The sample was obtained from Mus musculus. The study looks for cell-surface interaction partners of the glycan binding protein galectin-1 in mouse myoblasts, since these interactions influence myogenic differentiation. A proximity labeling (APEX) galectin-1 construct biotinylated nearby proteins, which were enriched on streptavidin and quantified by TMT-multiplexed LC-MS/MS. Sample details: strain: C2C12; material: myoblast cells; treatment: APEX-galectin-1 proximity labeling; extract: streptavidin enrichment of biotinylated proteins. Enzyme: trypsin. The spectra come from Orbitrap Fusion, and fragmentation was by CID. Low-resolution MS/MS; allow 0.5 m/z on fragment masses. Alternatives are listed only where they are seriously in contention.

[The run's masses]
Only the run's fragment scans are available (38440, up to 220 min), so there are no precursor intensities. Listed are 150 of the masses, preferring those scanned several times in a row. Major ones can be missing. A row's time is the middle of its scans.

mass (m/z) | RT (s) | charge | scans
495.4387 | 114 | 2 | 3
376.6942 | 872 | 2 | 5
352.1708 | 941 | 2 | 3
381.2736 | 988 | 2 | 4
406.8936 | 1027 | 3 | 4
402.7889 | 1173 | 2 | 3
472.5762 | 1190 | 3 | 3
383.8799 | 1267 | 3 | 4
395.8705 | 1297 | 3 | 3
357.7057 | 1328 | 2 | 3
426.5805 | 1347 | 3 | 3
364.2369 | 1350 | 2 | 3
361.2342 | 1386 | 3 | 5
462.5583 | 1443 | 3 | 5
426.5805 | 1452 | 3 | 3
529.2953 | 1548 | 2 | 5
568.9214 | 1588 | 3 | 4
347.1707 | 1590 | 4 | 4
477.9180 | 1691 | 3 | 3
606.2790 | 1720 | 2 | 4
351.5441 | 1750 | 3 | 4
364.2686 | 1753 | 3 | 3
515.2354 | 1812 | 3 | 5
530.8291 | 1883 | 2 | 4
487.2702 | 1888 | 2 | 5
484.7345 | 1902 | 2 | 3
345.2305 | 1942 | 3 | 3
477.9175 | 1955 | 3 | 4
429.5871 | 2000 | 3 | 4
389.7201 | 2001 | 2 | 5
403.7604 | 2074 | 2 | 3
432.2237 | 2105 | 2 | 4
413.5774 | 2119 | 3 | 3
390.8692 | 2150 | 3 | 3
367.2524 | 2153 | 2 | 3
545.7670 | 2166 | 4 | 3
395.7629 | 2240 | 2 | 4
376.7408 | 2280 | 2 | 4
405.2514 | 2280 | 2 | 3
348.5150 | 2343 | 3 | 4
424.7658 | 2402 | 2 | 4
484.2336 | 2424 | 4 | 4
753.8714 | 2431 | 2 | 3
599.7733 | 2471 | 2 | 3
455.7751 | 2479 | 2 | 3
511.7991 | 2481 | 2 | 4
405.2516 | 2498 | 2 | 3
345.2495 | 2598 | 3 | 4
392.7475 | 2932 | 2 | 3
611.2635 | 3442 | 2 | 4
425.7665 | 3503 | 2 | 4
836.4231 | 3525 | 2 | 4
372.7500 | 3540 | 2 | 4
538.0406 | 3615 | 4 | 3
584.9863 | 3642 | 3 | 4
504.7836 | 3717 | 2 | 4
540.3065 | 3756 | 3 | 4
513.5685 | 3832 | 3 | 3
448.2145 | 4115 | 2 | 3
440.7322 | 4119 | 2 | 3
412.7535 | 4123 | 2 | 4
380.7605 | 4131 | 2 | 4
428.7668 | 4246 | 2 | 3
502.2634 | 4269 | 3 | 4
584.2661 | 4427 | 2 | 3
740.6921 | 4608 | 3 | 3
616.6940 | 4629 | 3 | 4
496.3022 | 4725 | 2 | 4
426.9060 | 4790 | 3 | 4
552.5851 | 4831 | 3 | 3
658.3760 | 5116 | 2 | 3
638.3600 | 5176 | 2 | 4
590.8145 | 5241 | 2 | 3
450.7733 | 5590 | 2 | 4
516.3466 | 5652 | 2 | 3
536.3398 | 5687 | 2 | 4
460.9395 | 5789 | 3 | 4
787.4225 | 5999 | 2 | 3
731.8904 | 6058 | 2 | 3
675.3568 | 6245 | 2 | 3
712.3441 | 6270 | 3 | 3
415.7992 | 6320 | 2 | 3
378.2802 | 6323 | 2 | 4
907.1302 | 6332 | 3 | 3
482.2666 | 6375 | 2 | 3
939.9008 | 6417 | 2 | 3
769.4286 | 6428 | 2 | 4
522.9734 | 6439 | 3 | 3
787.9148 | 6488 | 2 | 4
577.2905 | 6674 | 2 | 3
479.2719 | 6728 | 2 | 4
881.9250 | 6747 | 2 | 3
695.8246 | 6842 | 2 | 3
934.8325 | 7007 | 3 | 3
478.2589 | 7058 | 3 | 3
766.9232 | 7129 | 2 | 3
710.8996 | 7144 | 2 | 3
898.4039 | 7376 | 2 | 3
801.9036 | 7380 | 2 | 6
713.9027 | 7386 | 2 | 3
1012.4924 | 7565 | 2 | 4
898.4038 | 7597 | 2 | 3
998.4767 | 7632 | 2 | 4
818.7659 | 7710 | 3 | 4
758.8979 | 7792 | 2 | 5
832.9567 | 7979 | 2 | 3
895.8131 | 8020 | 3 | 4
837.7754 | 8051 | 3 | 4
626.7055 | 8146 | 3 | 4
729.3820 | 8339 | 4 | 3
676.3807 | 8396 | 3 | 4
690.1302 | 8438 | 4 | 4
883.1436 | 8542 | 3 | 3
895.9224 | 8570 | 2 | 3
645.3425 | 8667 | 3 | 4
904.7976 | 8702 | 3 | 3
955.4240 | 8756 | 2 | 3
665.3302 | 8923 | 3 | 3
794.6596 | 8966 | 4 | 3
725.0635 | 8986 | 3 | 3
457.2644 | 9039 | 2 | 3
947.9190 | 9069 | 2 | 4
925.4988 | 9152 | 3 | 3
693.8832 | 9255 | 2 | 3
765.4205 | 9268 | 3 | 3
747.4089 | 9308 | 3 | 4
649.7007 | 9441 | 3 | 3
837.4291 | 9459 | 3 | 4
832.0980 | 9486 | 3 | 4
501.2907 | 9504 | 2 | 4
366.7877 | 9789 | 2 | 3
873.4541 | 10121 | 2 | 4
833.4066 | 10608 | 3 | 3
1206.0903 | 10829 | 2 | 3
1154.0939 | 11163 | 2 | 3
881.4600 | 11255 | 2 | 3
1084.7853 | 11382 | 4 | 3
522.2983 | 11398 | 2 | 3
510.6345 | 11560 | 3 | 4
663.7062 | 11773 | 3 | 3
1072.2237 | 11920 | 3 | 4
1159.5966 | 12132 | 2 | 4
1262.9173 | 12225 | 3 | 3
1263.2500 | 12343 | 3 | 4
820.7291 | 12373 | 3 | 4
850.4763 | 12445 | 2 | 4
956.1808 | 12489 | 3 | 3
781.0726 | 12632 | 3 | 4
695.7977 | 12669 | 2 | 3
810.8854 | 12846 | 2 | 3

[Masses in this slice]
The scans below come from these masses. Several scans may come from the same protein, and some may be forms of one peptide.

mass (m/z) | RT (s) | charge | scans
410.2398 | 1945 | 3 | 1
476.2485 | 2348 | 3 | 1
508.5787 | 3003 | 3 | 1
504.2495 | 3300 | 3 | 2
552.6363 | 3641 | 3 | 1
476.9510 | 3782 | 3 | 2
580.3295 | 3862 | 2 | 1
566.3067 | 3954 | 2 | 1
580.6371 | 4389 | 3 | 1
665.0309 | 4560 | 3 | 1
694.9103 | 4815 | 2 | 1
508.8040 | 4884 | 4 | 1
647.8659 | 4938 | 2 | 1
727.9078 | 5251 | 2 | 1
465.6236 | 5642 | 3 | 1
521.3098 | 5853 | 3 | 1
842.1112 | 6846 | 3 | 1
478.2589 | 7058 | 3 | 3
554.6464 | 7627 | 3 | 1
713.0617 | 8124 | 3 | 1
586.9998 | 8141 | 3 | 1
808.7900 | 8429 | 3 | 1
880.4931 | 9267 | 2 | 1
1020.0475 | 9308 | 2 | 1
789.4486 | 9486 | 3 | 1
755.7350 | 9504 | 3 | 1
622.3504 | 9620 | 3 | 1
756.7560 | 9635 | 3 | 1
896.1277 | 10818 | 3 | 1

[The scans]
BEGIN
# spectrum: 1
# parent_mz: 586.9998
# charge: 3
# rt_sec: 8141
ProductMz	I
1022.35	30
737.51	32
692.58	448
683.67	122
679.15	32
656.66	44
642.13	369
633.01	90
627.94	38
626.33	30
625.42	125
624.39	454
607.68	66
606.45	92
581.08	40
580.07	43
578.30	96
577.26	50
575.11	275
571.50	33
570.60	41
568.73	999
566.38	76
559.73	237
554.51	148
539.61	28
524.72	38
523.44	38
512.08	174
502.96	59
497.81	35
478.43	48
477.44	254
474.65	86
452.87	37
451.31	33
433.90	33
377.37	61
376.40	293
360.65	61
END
Ranked matches:
* SK[+229.1629]WDEFIFTK[+229.1629] (low, 45%)
Source protein: Tetraspanin-14 (Tspan14, Q8QZY6), if the peptide is right
Labelled peaks:
376.40  y1
477.44  y2
624.39  y3
737.51  y4
512.08  b6²⁺
568.73  b7²⁺
642.13  b8²⁺
692.58  b9²⁺
606.45  y3-H2O
633.01  b8-H2O²⁺
683.67  b9-H2O²⁺
377.37  y1+i
478.43  y2+i
625.42  y3+i

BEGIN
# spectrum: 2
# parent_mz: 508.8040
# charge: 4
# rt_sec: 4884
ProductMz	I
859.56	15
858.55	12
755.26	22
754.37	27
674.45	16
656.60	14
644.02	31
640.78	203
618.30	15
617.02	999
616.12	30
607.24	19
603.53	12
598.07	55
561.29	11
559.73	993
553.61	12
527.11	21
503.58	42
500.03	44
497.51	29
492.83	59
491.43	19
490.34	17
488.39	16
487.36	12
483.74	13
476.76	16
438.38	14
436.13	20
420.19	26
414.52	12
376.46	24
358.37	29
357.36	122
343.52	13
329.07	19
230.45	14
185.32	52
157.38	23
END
Ranked matches:
* LAGDPAPVVNDIHK[+229.1629]K[+229.1629] (very high, 99%)
Source protein: Dystroglycan 1 (Dag1, Q62165)
Labelled peaks:
376.46  y1
503.58  y9³⁺
559.73  y11³⁺
617.02  y13³⁺
640.78  y14³⁺
185.32  b2
357.36  b4
157.38  a2

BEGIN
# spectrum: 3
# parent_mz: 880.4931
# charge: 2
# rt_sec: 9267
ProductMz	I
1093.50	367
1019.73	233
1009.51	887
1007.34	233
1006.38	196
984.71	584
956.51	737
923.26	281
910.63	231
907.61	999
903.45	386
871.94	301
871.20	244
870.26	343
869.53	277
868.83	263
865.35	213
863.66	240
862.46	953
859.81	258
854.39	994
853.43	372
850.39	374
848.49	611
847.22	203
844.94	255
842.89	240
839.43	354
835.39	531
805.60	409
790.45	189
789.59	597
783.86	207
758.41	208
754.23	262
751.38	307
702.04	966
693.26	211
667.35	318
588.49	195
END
Ranked matches:
* DLEPVLSVGVFNNK[+229.1629] (moderate, 80%)
Source protein: Torsin-1B (Tor1b, Q9ER41), if the peptide is right
Labelled peaks:
751.38  y4
850.39  y5
907.61  y6
1093.50  y8
702.04  y11²⁺
667.35  b6
754.23  b7
853.43  b8
1009.51  b10
835.39  b8-H2O

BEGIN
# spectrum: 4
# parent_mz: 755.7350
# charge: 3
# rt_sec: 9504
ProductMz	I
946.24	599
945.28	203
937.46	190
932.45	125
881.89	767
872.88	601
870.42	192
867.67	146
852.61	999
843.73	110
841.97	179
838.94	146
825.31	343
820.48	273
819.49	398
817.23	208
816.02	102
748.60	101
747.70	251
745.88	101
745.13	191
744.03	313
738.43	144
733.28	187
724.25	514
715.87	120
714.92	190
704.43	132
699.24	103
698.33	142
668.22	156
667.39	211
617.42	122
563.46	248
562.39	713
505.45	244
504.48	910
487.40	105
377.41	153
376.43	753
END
Ranked matches:
* SYRDDIDLQNLIDSLQK[+229.1629] (high, 90%)
Source protein: Tetraspanin-14 (Tspan14, Q8QZY6)
Labelled peaks:
376.43  y1
504.48  y2
617.42  y3
704.43  y4
819.49  y5
872.88  y13²⁺
667.39  b11²⁺
724.25  b12²⁺
825.31  b14²⁺
881.89  b15²⁺
487.40  y2-NH3
816.02  b14-H2O²⁺
377.41  y1+i
505.45  y2+i

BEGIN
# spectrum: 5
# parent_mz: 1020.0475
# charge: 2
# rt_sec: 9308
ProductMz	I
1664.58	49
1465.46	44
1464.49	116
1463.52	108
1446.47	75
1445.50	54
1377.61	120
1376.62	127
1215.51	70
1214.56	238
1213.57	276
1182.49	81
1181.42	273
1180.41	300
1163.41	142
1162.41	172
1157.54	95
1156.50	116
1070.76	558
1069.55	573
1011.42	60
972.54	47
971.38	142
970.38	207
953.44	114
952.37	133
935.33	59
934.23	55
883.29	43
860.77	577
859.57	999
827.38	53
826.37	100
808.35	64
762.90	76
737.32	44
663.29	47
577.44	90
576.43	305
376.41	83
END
Ranked matches:
* ASLEDFYGSPIPSVSLK[+229.1629] (very high, 99%)
Source protein: Adhesion G protein-coupled receptor E5 (Adgre5, Q9Z0M6)
Labelled peaks:
376.41  y1
576.43  y3
859.57  y6
1069.55  y8
1156.50  y9
1213.57  y10
1376.62  y11
762.90  y12²⁺
663.29  b6
826.37  b7
883.29  b8
970.38  b9
1180.41  b11
1463.52  b14
808.35  b7-H2O
952.37  b9-H2O
1162.41  b11-H2O
1445.50  b14-H2O
1446.47  b14-NH3
577.44  y3+i
827.38  b7+i
860.77  y6+i
971.38  b9+i
1157.54  y9+i
1163.41  b11-H2O+i
1181.42  b11+i
1214.56  y10+i
1377.61  y11+i
1464.49  b14+i

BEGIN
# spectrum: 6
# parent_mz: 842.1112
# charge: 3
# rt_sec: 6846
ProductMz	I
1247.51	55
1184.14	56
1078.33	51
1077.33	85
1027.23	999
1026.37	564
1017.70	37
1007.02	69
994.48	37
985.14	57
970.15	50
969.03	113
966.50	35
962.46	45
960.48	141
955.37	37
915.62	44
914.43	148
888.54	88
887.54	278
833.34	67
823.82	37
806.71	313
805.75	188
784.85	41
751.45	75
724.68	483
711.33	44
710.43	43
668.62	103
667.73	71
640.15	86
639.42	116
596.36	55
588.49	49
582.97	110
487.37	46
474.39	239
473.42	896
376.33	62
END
Ranked matches:
* [+229.1629]-K[+229.1629]C[+57.0215]EC[+57.0215]QIGLYYYDPK[+229.1629] (very high, 99%)
Source protein: Tumor necrosis factor receptor superfamily member 23 (Tnfrsf23, Q9ER63)
Labelled peaks:
376.33  y1
473.42  y2
588.49  y3
751.45  y4
914.43  y5
1077.33  y6
1247.51  y8
582.97  b5²⁺
639.42  b6²⁺
667.73  b7²⁺
724.68  b8²⁺
805.75  b9²⁺
887.54  b10²⁺
969.03  b11²⁺
1026.37  b12²⁺
1017.70  b12-H2O²⁺
474.39  y2+i
915.62  y5+i
1078.33  y6+i

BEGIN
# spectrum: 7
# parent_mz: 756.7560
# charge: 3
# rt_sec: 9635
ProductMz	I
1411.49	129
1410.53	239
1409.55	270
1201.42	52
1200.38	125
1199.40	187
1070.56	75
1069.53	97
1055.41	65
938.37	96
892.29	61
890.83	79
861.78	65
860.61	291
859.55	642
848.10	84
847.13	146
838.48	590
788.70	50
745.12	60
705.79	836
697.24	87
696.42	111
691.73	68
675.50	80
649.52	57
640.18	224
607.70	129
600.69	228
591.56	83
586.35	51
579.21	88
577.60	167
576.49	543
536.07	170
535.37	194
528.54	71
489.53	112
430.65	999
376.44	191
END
Relative to scan 5, this peptide measures about 229.17 Da heavier. Shared peaks include scan 5's y1, y3, y6 and y8. Moved by the same mass: that scan's b6 to 892.29, b7 to 1055.41, b9 to 1199.40, b11 to 1409.55.
Ranked matches:
* [+229.1629]-ASLEDFYGSPIPSVSLK[+229.1629] (very high, 99%)
Source protein: Adhesion G protein-coupled receptor E5 (Adgre5, Q9Z0M6)
Labelled peaks:
376.44  y1
489.53  y2
576.49  y3
675.50  y4
859.55  y6
430.65  y6²⁺
1069.53  y8
535.37  y8²⁺
579.21  y9²⁺
607.70  y10²⁺
892.29  b6
1055.41  b7
528.54  b7²⁺
1199.40  b9
600.69  b9²⁺
1409.55  b11
705.79  b11²⁺
847.13  b14²⁺
890.83  b15²⁺
591.56  b9-H2O²⁺
696.42  b11-H2O²⁺
788.70  b13-H2O²⁺
577.60  y3+i
860.61  y6+i
1070.56  y8+i
1200.38  b9+i
1410.53  b11+i

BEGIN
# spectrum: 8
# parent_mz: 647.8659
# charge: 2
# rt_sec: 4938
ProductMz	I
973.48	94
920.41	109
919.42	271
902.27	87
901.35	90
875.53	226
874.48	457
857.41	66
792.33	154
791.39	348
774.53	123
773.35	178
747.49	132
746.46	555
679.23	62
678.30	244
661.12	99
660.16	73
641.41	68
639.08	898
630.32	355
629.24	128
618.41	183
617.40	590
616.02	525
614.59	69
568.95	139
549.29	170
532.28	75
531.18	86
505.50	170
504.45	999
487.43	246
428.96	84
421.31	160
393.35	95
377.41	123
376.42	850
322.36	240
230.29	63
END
Ranked matches:
* TGYVQELQK[+229.1629] (very high, 99%)
Source protein: Follistatin-related protein 1 (Fstl1, Q62356)
Labelled peaks:
376.42  y1
504.45  y2
617.40  y3
746.46  y4
874.48  y5
973.48  y6
487.43  y6²⁺
568.95  y7²⁺
421.31  b4
549.29  b5
678.30  b6
791.39  b7
919.42  b8
857.41  y5-NH3
428.96  y5-H2O²⁺
531.18  b5-H2O
660.16  b6-H2O
773.35  b7-H2O
901.35  b8-H2O
639.08  precursor-H2O²⁺
377.41  y1+i
505.50  y2+i
618.41  y3+i
679.23  b6+i
747.49  y4+i
792.33  b7+i
875.53  y5+i
920.41  b8+i

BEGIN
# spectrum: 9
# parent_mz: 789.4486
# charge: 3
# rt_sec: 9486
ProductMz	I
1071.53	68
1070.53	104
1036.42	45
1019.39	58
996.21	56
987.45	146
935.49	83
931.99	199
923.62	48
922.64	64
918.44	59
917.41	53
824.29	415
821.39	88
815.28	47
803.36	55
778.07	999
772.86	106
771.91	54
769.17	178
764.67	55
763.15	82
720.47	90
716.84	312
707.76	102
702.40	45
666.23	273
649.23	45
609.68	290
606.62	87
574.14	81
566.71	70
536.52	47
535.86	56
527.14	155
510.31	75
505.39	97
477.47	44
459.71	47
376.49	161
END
Ranked matches:
* [+229.1629]-LLSNINSVFLTNTNTEK[+229.1629] (very high, 99%)
Source protein: Adhesion G protein-coupled receptor E5 (Adgre5, Q9Z0M6)
Labelled peaks:
376.49  y1
505.39  y2
606.62  y3
720.47  y4
821.39  y5
935.49  y6
1036.42  y7
649.23  y9²⁺
1070.53  b8
535.86  b8²⁺
609.68  b9²⁺
666.23  b10²⁺
716.84  b11²⁺
824.29  b13²⁺
931.99  b15²⁺
996.21  b16²⁺
702.40  y4-H2O
918.44  y6-NH3
527.14  b8-H2O²⁺
707.76  b11-H2O²⁺
764.67  b12-H2O²⁺
922.64  b15-H2O²⁺
1071.53  b8+i

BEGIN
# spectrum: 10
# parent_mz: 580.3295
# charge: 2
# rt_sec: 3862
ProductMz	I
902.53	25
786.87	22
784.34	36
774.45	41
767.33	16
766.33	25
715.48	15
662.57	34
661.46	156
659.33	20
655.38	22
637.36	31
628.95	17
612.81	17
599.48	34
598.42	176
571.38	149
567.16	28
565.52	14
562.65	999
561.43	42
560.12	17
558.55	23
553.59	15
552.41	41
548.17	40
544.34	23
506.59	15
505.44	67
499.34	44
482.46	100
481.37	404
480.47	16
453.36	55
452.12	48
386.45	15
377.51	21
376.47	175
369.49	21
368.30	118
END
Ranked matches:
* EQQLVGEK[+229.1629] (very high, 99%)
Source protein: Dystroglycan 1 (Dag1, Q62165)
Labelled peaks:
376.47  y1
505.44  y2
562.65  y3
661.46  y4
774.45  y5
902.53  y6
499.34  b4
598.42  b5
655.38  b6
784.34  b7
544.34  y3-H2O
368.30  b3-H2O
481.37  b4-H2O
637.36  b6-H2O
766.33  b7-H2O
571.38  precursor-H2O²⁺
369.49  b3-H2O+i
377.51  y1+i
482.46  b4-H2O+i
506.59  y2+i
599.48  b5+i
662.57  y4+i

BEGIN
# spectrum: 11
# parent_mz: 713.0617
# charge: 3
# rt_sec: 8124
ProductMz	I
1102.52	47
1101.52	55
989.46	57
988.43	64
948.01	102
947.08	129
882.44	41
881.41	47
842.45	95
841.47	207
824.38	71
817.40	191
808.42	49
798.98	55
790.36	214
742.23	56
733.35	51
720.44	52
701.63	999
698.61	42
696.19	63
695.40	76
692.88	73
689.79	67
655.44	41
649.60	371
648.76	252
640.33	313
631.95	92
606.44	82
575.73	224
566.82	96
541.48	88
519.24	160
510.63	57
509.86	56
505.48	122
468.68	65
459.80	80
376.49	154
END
Compared with scan 9, this peptide measures about 229.16 Da lighter. Recurring here: that scan's y1, y2, y3, y4 and y9²⁺. Moved by the same mass, divided by the ion's charge: scan 9's b8 to 841.47, b15²⁺ to 817.40.
Ranked matches:
* LLSNINSVFLTNTNTEK[+229.1629] (very high, 99%)
Source protein: Adhesion G protein-coupled receptor E5 (Adgre5, Q9Z0M6)
Labelled peaks:
376.49  y1
505.48  y2
606.44  y3
720.44  y4
519.24  y7²⁺
575.73  y8²⁺
648.76  y9²⁺
698.61  y10²⁺
742.23  y11²⁺
798.98  y12²⁺
541.48  b5
655.44  b6
841.47  b8
817.40  b15²⁺
947.08  y15-H2O²⁺
640.33  y9-H2O²⁺ or y9-NH3²⁺
842.45  b8+i

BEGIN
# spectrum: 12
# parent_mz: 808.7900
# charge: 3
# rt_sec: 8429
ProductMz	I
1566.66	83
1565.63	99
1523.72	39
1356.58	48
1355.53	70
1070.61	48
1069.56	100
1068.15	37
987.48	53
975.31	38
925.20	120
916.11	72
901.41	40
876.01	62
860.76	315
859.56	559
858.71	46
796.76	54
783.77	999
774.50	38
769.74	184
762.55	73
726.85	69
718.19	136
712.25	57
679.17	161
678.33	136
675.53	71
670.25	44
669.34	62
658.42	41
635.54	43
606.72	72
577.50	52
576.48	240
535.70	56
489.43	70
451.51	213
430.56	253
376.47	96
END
Against scan 7, this peptide measures about 156.10 Da heavier. Recurring here: scan 7's y1, y2, y3, y4, y6, y6²⁺ and y8. Moved by the same mass, divided by the ion's charge: that scan's b9²⁺ to 678.33 (b10²⁺ here), b11²⁺ to 783.77 (b12²⁺ here), b14²⁺ to 925.20 (b15²⁺ here).
Ranked matches:
* [+229.1629]-RASLEDFYGSPIPSVSLK[+229.1629] (very high, 99%)
Source protein: Adhesion G protein-coupled receptor E5 (Adgre5, Q9Z0M6)
Labelled peaks:
376.47  y1
489.43  y2
576.48  y3
675.53  y4
859.56  y6
430.56  y6²⁺
1069.56  y8
901.41  b6
451.51  b6²⁺
678.33  b10²⁺
726.85  b11²⁺
783.77  b12²⁺
925.20  b15²⁺
658.42  y4-NH3
718.19  b11-H2O²⁺
774.50  b12-H2O²⁺
916.11  b15-H2O²⁺
577.50  y3+i
860.76  y6+i
1070.61  y8+i

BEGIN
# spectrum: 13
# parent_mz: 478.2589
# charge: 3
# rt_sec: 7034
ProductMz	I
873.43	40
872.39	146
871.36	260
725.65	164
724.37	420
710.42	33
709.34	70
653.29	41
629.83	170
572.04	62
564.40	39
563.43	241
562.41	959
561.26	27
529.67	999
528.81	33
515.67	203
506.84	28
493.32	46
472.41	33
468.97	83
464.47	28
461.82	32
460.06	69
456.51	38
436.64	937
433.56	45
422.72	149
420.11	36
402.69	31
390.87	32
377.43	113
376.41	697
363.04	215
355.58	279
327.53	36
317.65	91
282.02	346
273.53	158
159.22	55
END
Ranked matches:
* HELIC[+57.0215]AFWK[+229.1629] (high, 95%)
Source protein: Adhesion G protein-coupled receptor E5 (Adgre5, Q9Z0M6)
Labelled peaks:
376.41  y1
562.41  y2
282.02  y2²⁺
709.34  y3
355.58  y3²⁺
390.87  y4²⁺
493.32  b4
653.29  b5
327.53  b5²⁺
724.37  b6
363.04  b6²⁺
871.36  b7
436.64  b7²⁺
529.67  b8²⁺
472.41  precursor-H2O³⁺
159.22  imm. W
377.43  y1+i
563.43  y2+i
710.42  y3+i
872.39  b7+i

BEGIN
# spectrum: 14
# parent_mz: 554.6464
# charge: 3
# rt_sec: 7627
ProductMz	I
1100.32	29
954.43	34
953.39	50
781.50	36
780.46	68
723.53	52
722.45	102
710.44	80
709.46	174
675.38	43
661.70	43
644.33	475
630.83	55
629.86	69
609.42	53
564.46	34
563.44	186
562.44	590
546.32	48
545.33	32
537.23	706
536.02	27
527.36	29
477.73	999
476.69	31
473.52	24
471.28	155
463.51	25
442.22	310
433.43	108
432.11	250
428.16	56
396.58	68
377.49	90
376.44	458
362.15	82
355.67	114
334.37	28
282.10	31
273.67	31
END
Against scan 13, the neutral mass is about 229.16 Da heavier. Shared peaks include that scan's y1, y2, y3 and y3²⁺. Shifted by that mass, divided by the ion's charge: scan 13's b4 to 722.45, b5²⁺ to 442.22, b6²⁺ to 477.73, b8²⁺ to 644.33.
Ranked matches:
* [+229.1629]-HELIC[+57.0215]AFWK[+229.1629] (very high, 99%)
Source protein: Adhesion G protein-coupled receptor E5 (Adgre5, Q9Z0M6)
Labelled peaks:
376.44  y1
562.44  y2
709.46  y3
355.67  y3²⁺
780.46  y4
527.36  y6²⁺
609.42  b3
722.45  b4
362.15  b4²⁺
442.22  b5²⁺
477.73  b6²⁺
644.33  b8²⁺
545.33  y2-NH3
377.49  y1+i
563.44  y2+i
710.44  y3+i
723.53  b4+i
781.50  y4+i

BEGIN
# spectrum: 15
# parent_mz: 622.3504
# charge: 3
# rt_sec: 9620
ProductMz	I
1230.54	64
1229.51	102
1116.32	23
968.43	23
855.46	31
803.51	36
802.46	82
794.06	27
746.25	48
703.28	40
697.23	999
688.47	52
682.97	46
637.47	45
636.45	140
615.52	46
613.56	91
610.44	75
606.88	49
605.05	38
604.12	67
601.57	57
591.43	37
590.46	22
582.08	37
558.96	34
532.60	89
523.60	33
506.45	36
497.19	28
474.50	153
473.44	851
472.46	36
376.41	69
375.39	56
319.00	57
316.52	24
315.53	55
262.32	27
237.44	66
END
Ranked matches:
* NFISQIVAENLYPK[+229.1629] (very high, 99%)
Source protein: Torsin-1B (Tor1b, Q9ER41)
Labelled peaks:
376.41  y1
473.44  y2
237.44  y2²⁺
636.45  y3
319.00  y3²⁺
532.60  y7²⁺
582.08  y8²⁺
746.25  y11²⁺
262.32  b2
590.46  b5
703.28  b6
558.96  b10²⁺
1229.51  b11
615.52  b11²⁺
697.23  b12²⁺
855.46  b8-H2O
802.46  b7 or y12²⁺
474.50  y2+i
637.47  y3+i
1230.54  b11+i

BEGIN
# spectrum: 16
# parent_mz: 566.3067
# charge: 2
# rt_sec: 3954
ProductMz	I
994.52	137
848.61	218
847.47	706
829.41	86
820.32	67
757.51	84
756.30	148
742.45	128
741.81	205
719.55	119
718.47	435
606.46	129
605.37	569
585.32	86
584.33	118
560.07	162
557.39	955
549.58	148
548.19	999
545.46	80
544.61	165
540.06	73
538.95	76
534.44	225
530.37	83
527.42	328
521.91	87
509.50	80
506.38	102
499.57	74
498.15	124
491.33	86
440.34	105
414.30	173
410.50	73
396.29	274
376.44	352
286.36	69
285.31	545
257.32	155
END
Ranked matches:
* HFELGGDK[+229.1629] (high, 90%)
Source protein: Large ribosomal subunit protein eL42 (Rpl36a, P83882)
Labelled peaks:
376.44  y1
491.33  y2
548.19  y3
605.37  y4
718.47  y5
847.47  y6
994.52  y7
498.15  y7²⁺
285.31  b2
414.30  b3
527.42  b4
584.33  b5
756.30  b7
530.37  y3-H2O
829.41  y6-H2O
396.29  b3-H2O
257.32  a2
557.39  precursor-H2O²⁺
606.46  y4+i
719.55  y5+i
848.61  y6+i

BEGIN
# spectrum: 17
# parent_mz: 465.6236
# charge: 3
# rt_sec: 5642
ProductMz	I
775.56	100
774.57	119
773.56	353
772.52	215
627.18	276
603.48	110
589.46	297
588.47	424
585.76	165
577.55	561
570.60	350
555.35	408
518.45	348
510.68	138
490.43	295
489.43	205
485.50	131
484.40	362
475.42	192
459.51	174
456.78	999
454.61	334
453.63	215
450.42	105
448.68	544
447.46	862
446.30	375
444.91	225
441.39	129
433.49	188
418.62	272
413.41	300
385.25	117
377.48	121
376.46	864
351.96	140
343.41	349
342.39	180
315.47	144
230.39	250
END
Ranked matches:
* AAITVEHLAIK[+229.1629] (high, 95%)
Source protein: Nucleolar RNA helicase 2 (Ddx21, Q9JIK5)
Labelled peaks:
376.46  y1
489.43  y2
570.60  y8²⁺
627.18  y9²⁺
510.68  b10²⁺
444.91  b9-H2O²⁺
418.62  b8²⁺ or y9³⁺
377.48  y1+i

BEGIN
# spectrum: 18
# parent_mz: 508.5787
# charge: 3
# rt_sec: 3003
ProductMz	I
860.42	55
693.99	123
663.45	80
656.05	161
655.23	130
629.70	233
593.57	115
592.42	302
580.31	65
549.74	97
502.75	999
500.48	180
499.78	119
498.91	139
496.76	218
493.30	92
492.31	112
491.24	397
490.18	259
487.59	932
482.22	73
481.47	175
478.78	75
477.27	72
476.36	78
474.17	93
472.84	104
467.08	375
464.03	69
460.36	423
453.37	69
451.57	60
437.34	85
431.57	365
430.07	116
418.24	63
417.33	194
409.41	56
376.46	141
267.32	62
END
Ranked matches:
* HEYFM[+15.9949]HATDK[+229.1629] (very high, 99%)
Source protein: Dystroglycan 1 (Dag1, Q62165)
Labelled peaks:
376.46  y1
491.24  y2
592.42  y3
663.45  y4
629.70  y8²⁺
693.99  y9²⁺
430.07  b3
431.57  b6²⁺
467.08  b7²⁺
474.17  y6²⁺ or y2-NH3
502.75  precursor-H2O³⁺
492.31  y2+i
593.57  y3+i

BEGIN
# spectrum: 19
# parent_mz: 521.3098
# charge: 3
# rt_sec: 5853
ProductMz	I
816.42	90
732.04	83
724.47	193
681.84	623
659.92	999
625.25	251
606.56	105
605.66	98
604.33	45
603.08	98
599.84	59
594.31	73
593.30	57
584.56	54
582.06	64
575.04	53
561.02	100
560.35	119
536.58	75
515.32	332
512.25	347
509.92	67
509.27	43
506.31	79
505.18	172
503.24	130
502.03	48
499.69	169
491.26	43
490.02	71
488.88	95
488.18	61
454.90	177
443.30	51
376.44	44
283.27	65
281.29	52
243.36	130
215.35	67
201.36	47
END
Ranked matches:
* VTLEYRPVIDK[+229.1629] (very high, 99%)
Source protein: Succinate dehydrogenase [ubiquinone] flavoprotein subunit, mitochondrial (Sdha, Q8K2B3)
Labelled peaks:
376.44  y1
604.33  y3
560.35  y7²⁺
625.25  y8²⁺
681.84  y9²⁺
454.90  y9³⁺
732.04  y10²⁺
443.30  b4
606.56  b5
536.58  b9²⁺
515.32  precursor-H2O³⁺

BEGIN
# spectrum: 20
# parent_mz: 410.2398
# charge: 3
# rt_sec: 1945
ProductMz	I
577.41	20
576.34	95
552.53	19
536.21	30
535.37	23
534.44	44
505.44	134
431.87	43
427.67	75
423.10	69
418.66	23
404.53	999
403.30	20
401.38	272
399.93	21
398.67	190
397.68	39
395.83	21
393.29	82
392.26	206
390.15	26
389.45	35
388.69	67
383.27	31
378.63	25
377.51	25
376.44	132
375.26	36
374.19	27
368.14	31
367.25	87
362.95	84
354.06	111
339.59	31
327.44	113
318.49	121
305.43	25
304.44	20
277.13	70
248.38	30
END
Ranked matches:
* [+229.1629]-HQGTAEK[+229.1629] (high, 95%)
Source protein: Follistatin-related protein 1 (Fstl1, Q62356)
Labelled peaks:
376.44  y1
505.44  y2
576.34  y3
367.25  b1
327.44  b4²⁺
362.95  b5²⁺
318.49  b4-H2O²⁺
404.53  precursor-H2O³⁺
368.14  b1+i
377.51  y1+i
577.41  y3+i

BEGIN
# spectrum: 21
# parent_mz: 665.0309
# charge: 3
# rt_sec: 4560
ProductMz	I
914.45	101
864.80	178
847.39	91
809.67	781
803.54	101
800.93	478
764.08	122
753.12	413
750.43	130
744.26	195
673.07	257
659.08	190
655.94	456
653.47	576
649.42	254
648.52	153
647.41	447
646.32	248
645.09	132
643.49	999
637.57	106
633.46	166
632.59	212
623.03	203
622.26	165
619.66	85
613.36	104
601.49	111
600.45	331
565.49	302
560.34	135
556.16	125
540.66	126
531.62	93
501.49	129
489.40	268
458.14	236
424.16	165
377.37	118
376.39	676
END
Ranked matches:
* K[+229.1629]DAQELSQNTC[+57.0215]IK[+229.1629] (moderate, 65%)
* [+229.1629]-KDAQELSQNTC[+57.0215]IK[+229.1629] (very low, 30%)
The fragments leave the site open.
Source protein: Nucleolar RNA helicase 2 (Ddx21, Q9JIK5)
Labelled peaks, taking the likeliest candidate:
376.39  y1
489.40  y2
649.42  y3
750.43  y4
540.66  y7²⁺
914.45  b6
458.14  b6²⁺
501.49  b7²⁺
565.49  b8²⁺
622.26  b9²⁺
673.07  b10²⁺
753.12  b11²⁺
809.67  b12²⁺
377.37  y1+i

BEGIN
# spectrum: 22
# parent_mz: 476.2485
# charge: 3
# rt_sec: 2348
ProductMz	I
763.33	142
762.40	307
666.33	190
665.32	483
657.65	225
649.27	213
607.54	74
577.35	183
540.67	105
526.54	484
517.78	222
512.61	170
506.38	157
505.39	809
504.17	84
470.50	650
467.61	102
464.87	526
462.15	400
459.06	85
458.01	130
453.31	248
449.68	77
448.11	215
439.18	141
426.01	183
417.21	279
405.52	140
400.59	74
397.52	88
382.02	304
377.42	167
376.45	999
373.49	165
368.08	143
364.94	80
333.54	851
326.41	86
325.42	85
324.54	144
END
Ranked matches:
* IPHTQGQC[+57.0215]EK[+229.1629] (very high, 99%)
Source protein: Tumor necrosis factor receptor superfamily member 23 (Tnfrsf23, Q9ER63) (or a close relative)
Labelled peaks:
376.45  y1
505.39  y2
665.32  y3
426.01  y5²⁺
657.65  y9²⁺
577.35  b5
762.40  b7
382.02  b7²⁺
462.15  b8²⁺
526.54  b9²⁺
470.50  precursor-H2O³⁺
377.42  y1+i
506.38  y2+i
666.33  y3+i
763.33  b7+i

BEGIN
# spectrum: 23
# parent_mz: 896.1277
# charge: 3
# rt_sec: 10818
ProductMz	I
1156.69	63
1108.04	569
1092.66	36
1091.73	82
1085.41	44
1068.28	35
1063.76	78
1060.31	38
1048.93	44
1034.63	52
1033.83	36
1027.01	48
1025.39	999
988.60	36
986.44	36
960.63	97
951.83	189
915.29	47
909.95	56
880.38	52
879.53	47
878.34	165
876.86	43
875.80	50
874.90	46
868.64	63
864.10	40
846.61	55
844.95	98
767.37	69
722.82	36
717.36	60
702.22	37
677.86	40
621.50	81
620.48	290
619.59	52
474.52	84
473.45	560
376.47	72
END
Ranked matches:
* [+229.1629]-GAAVDEDVVTSVADEMTFFPK[+229.1629] (high, 90%)
Source protein: Torsin-1B (Tor1b, Q9ER41)
Labelled peaks:
376.47  y1
473.45  y2
620.48  y3
868.64  y5
909.95  b16²⁺
960.63  b17²⁺
951.83  b17-H2O²⁺
1025.39  b18-H2O²⁺
474.52  y2+i
621.50  y3+i

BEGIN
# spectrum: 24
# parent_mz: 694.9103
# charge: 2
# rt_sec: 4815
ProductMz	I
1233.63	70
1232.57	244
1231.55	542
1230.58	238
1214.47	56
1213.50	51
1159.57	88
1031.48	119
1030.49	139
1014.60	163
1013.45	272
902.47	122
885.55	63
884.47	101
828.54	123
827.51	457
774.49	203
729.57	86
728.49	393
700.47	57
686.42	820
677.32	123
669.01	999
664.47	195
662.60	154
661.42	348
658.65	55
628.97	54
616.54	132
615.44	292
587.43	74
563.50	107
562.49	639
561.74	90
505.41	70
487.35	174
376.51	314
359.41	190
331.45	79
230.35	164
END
Relative to scan 10, this peptide measures about 229.16 Da heavier. Shared peaks include scan 10's y1, y2, y3, y4, y5 and y6. Shifted by that mass: that scan's b4 to 728.49, b5 to 827.51, b6 to 884.47, b7 to 1013.45.
Ranked matches:
* [+229.1629]-EQQLVGEK[+229.1629] (very high, 99%)
Source protein: Dystroglycan 1 (Dag1, Q62165)
Labelled peaks:
376.51  y1
505.41  y2
562.49  y3
661.42  y4
774.49  y5
902.47  y6
1030.49  y7
359.41  b1
487.35  b2
615.44  b3
728.49  b4
827.51  b5
884.47  b6
1013.45  b7
587.43  a3
700.47  a4
563.50  y3+i
616.54  b3+i
662.60  y4+i
729.57  b4+i
828.54  b5+i
1014.60  b7+i

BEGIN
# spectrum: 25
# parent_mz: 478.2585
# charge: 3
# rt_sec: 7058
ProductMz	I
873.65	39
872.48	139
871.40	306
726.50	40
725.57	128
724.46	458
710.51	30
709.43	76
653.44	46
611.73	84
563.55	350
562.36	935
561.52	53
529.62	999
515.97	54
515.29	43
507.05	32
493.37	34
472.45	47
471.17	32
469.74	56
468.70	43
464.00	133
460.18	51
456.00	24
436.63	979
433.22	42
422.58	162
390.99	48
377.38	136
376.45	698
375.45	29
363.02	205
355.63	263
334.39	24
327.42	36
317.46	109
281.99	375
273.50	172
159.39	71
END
The same precursor as scan 13 and at about the same time. Recurring here: scan 13's b7²⁺, b8²⁺, y1, y2, y2²⁺, y3, y3²⁺ and y4²⁺.
Ranked matches:
* HELIC[+57.0215]AFWK[+229.1629] (very high, 98%)
Source protein: Adhesion G protein-coupled receptor E5 (Adgre5, Q9Z0M6)
Labelled peaks:
376.45  y1
562.36  y2
281.99  y2²⁺
709.43  y3
355.63  y3²⁺
390.99  y4²⁺
493.37  b4
653.44  b5
327.42  b5²⁺
724.46  b6
363.02  b6²⁺
871.40  b7
436.63  b7²⁺
529.62  b8²⁺
377.38  y1+i
563.55  y2+i
710.51  y3+i
725.57  b6+i
872.48  b7+i

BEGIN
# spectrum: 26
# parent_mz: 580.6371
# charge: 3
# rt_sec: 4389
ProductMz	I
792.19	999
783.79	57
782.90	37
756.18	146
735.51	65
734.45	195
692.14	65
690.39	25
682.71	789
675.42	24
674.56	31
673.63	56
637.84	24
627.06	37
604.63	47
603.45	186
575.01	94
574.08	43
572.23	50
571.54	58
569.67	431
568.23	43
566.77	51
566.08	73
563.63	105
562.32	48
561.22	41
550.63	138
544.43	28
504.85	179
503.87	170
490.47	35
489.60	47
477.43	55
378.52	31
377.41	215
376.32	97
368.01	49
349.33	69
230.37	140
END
Ranked matches:
* [+229.1629]-FPESC[+57.0215]RPC[+57.0215]TK[+229.1629] (very high, 99%)
Source protein: Tumor necrosis factor receptor superfamily member 23 (Tnfrsf23, Q9ER63) (or a close relative)
Labelled peaks:
376.32  y1
477.43  y2
734.45  y4
569.67  y7²⁺
377.41  b1
603.45  b3
690.39  b4
503.87  b6²⁺
349.33  a1
682.71  y9²⁺ or b9²⁺
575.01  precursor-H2O³⁺
378.52  b1+i
604.63  b3+i
735.51  y4+i

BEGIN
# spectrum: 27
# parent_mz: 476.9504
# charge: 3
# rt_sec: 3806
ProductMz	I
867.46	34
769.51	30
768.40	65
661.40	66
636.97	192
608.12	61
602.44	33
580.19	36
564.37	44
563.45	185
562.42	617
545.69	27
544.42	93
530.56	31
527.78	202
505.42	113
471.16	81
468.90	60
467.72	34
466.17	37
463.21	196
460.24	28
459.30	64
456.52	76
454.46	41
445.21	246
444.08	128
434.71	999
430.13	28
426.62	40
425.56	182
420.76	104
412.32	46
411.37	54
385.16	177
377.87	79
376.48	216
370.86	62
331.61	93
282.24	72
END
Compared with scan 24, this peptide measures about 40.02 Da heavier. The peaks in common include that scan's y1, y2, y3 and y4. Shifted by that mass: scan 24's b4 to 768.40 (b6 here), b5 to 867.46 (b7 here).
Ranked matches:
* LREQQLVGEK[+229.1629] (very high, 99%)
Source protein: Dystroglycan 1 (Dag1, Q62165)
Labelled peaks:
376.48  y1
505.42  y2
562.42  y3
661.40  y4
331.61  y4²⁺
768.40  b6
385.16  b6²⁺
867.46  b7
434.71  b7²⁺
463.21  b8²⁺
527.78  b9²⁺
544.42  y3-H2O
425.56  b7-H2O²⁺
471.16  precursor-H2O³⁺
563.45  y3+i
769.51  b6+i

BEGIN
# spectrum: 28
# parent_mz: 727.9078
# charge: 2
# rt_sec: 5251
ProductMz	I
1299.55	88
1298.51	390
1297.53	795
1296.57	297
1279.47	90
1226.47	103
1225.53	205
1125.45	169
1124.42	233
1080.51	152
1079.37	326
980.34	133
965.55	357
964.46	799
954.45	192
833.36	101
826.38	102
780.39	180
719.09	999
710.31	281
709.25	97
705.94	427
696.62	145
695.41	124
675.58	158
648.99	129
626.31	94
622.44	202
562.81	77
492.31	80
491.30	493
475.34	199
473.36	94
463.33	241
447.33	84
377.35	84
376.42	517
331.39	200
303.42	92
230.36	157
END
Ranked matches:
* [+229.1629]-TC[+57.0215]PSGTFVK[+229.1629] (very high, 99%)
Source protein: Tumor necrosis factor receptor superfamily member 23 (Tnfrsf23, Q9ER63)
Labelled peaks:
376.42  y1
475.34  y2
622.44  y3
780.39  y5
964.46  y7
1124.42  y8
562.81  y8²⁺
331.39  b1
491.30  b2
833.36  b6
980.34  b7
1079.37  b8
473.36  b2-H2O
463.33  a2
719.09  precursor-H2O²⁺
377.35  y1+i
492.31  b2+i
965.55  y7+i
1080.51  b8+i
1125.45  y8+i

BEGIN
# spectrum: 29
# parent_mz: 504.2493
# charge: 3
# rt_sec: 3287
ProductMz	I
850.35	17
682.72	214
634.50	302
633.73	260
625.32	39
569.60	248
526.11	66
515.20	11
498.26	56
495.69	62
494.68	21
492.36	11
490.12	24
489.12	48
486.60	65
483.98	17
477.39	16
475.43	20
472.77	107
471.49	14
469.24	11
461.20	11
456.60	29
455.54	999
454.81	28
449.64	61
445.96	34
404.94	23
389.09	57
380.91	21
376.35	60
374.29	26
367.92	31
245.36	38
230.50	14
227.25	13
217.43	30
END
Compared with scan 26, the neutral mass is about 229.16 Da lighter. Shared peaks include that scan's y1 and y7²⁺. Shifted by that mass: that scan's b3 to 374.29.
Ranked matches:
* FPESC[+57.0215]RPC[+57.0215]TK[+229.1629] (very high, 99%)
Source protein: Tumor necrosis factor receptor superfamily member 23 (Tnfrsf23, Q9ER63) (or a close relative)
Labelled peaks:
376.35  y1
367.92  y4²⁺
445.96  y5²⁺
526.11  y6²⁺
569.60  y7²⁺
633.73  y8²⁺
682.72  y9²⁺
455.54  y9³⁺
245.36  b2
374.29  b3

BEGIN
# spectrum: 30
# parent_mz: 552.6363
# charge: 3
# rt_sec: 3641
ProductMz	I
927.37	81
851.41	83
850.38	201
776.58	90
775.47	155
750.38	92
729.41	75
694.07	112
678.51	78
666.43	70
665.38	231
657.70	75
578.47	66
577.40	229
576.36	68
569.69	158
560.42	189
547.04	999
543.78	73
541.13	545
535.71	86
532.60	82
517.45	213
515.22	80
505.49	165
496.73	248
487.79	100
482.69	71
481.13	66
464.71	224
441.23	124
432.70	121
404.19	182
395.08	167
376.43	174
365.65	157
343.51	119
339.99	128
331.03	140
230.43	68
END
Compared with scan 22, this peptide measures about 229.16 Da heavier. Recurring here: that scan's y1, y2, y3 and y9²⁺. Shifted by that mass, divided by the ion's charge: that scan's b7²⁺ to 496.73, b8²⁺ to 576.36.
Ranked matches:
* [+229.1629]-IPHTQGQC[+57.0215]EK[+229.1629] (very high, 99%)
Source protein: Tumor necrosis factor receptor superfamily member 23 (Tnfrsf23, Q9ER63) (or a close relative)
Labelled peaks:
376.43  y1
505.49  y2
665.38  y3
850.38  y5
657.70  y9²⁺
343.51  b1
577.40  b3
678.51  b4
339.99  b4²⁺
404.19  b5²⁺
496.73  b7²⁺
576.36  b8²⁺
775.47  y4-H2O
432.70  b6²⁺ or y9-H2O³⁺
547.04  precursor-H2O³⁺
578.47  b3+i
666.43  y3+i
776.58  y4-H2O+i
851.41  y5+i

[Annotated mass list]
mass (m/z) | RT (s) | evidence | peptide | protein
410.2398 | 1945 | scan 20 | [+229.1629]-HQGTAEK[+229.1629] | Fstl1
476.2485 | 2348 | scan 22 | IPHTQGQC[+57.0215]EK[+229.1629] | Tnfrsf23 (or a close relative)
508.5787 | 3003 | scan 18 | HEYFM[+15.9949]HATDK[+229.1629] | Dag1
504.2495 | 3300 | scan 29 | FPESC[+57.0215]RPC[+57.0215]TK[+229.1629] | Tnfrsf23 (or a close relative)
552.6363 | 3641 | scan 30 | [+229.1629]-IPHTQGQC[+57.0215]EK[+229.1629] | Tnfrsf23 (or a close relative)
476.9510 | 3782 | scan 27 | LREQQLVGEK[+229.1629] | Dag1
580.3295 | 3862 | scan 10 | EQQLVGEK[+229.1629] | Dag1
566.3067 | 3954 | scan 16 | HFELGGDK[+229.1629] | Rpl36a
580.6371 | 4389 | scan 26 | [+229.1629]-FPESC[+57.0215]RPC[+57.0215]TK[+229.1629] | Tnfrsf23 (or a close relative)
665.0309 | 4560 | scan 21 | K[+229.1629]DAQELSQNTC[+57.0215]IK[+229.1629] (site uncertain) | Ddx21
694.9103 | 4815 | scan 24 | [+229.1629]-EQQLVGEK[+229.1629] | Dag1
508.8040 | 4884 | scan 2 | LAGDPAPVVNDIHK[+229.1629]K[+229.1629] | Dag1
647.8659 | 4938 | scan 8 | TGYVQELQK[+229.1629] | Fstl1
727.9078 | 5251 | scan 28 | [+229.1629]-TC[+57.0215]PSGTFVK[+229.1629] | Tnfrsf23
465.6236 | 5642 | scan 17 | AAITVEHLAIK[+229.1629] | Ddx21
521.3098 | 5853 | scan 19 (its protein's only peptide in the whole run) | VTLEYRPVIDK[+229.1629] | Sdha (rests on one peptide)
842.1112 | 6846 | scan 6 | [+229.1629]-K[+229.1629]C[+57.0215]EC[+57.0215]QIGLYYYDPK[+229.1629] | Tnfrsf23
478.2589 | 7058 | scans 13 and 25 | HELIC[+57.0215]AFWK[+229.1629] | Adgre5
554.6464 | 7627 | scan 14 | [+229.1629]-HELIC[+57.0215]AFWK[+229.1629] | Adgre5
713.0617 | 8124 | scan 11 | LLSNINSVFLTNTNTEK[+229.1629] | Adgre5
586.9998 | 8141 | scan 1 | SK[+229.1629]WDEFIFTK[+229.1629] (only a guess) | Tspan14, if the peptide is right
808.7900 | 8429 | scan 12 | [+229.1629]-RASLEDFYGSPIPSVSLK[+229.1629] | Adgre5
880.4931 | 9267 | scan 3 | DLEPVLSVGVFNNK[+229.1629] (uncertain) | Tor1b, if the peptide is right
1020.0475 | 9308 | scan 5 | ASLEDFYGSPIPSVSLK[+229.1629] | Adgre5
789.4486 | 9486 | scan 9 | [+229.1629]-LLSNINSVFLTNTNTEK[+229.1629] | Adgre5
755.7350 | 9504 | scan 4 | SYRDDIDLQNLIDSLQK[+229.1629] | Tspan14
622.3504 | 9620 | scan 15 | NFISQIVAENLYPK[+229.1629] | Tor1b
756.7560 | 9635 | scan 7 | [+229.1629]-ASLEDFYGSPIPSVSLK[+229.1629] | Adgre5
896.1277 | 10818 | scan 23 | [+229.1629]-GAAVDEDVVTSVADEMTFFPK[+229.1629] | Tor1b

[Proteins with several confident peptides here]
- Scans 2, 10, 18, 24 and 27: 4 peptides of Dystroglycan 1 (Dag1, Q62165). These scans cover residues 538-547, 571-580 and 610-624 of its 893 residues.
- Scans 5, 7, 9, 11, 12, 13, 14 and 25: 4 peptides of Adhesion G protein-coupled receptor E5 (Adgre5, Q9Z0M6). These scans cover residues 423-457 and 478-486 of its 818 residues.
- Scans 6, 22, 26, 28, 29 and 30: 4 peptides of Tumor necrosis factor receptor superfamily member 23 (Tnfrsf23, Q9ER63). These scans cover residues 52-60, 65-74 and 113-136 of its 176 residues. 2 of the peptides could also come from a close relative.
- Scans 8 and 20: 2 peptides of Follistatin-related protein 1 (Fstl1, Q62356). These scans cover residues 282-297 of its 306 residues.
- Scans 15 and 23: 2 peptides of Torsin-1B (Tor1b, Q9ER41). These scans cover residues 116-129 and 296-316 of its 336 residues. Scan 3 may belong here too.
- Scans 17 and 21: 2 peptides of Nucleolar RNA helicase 2 (Ddx21, Q9JIK5). These scans cover residues 479-489 and 521-533 of its 851 residues.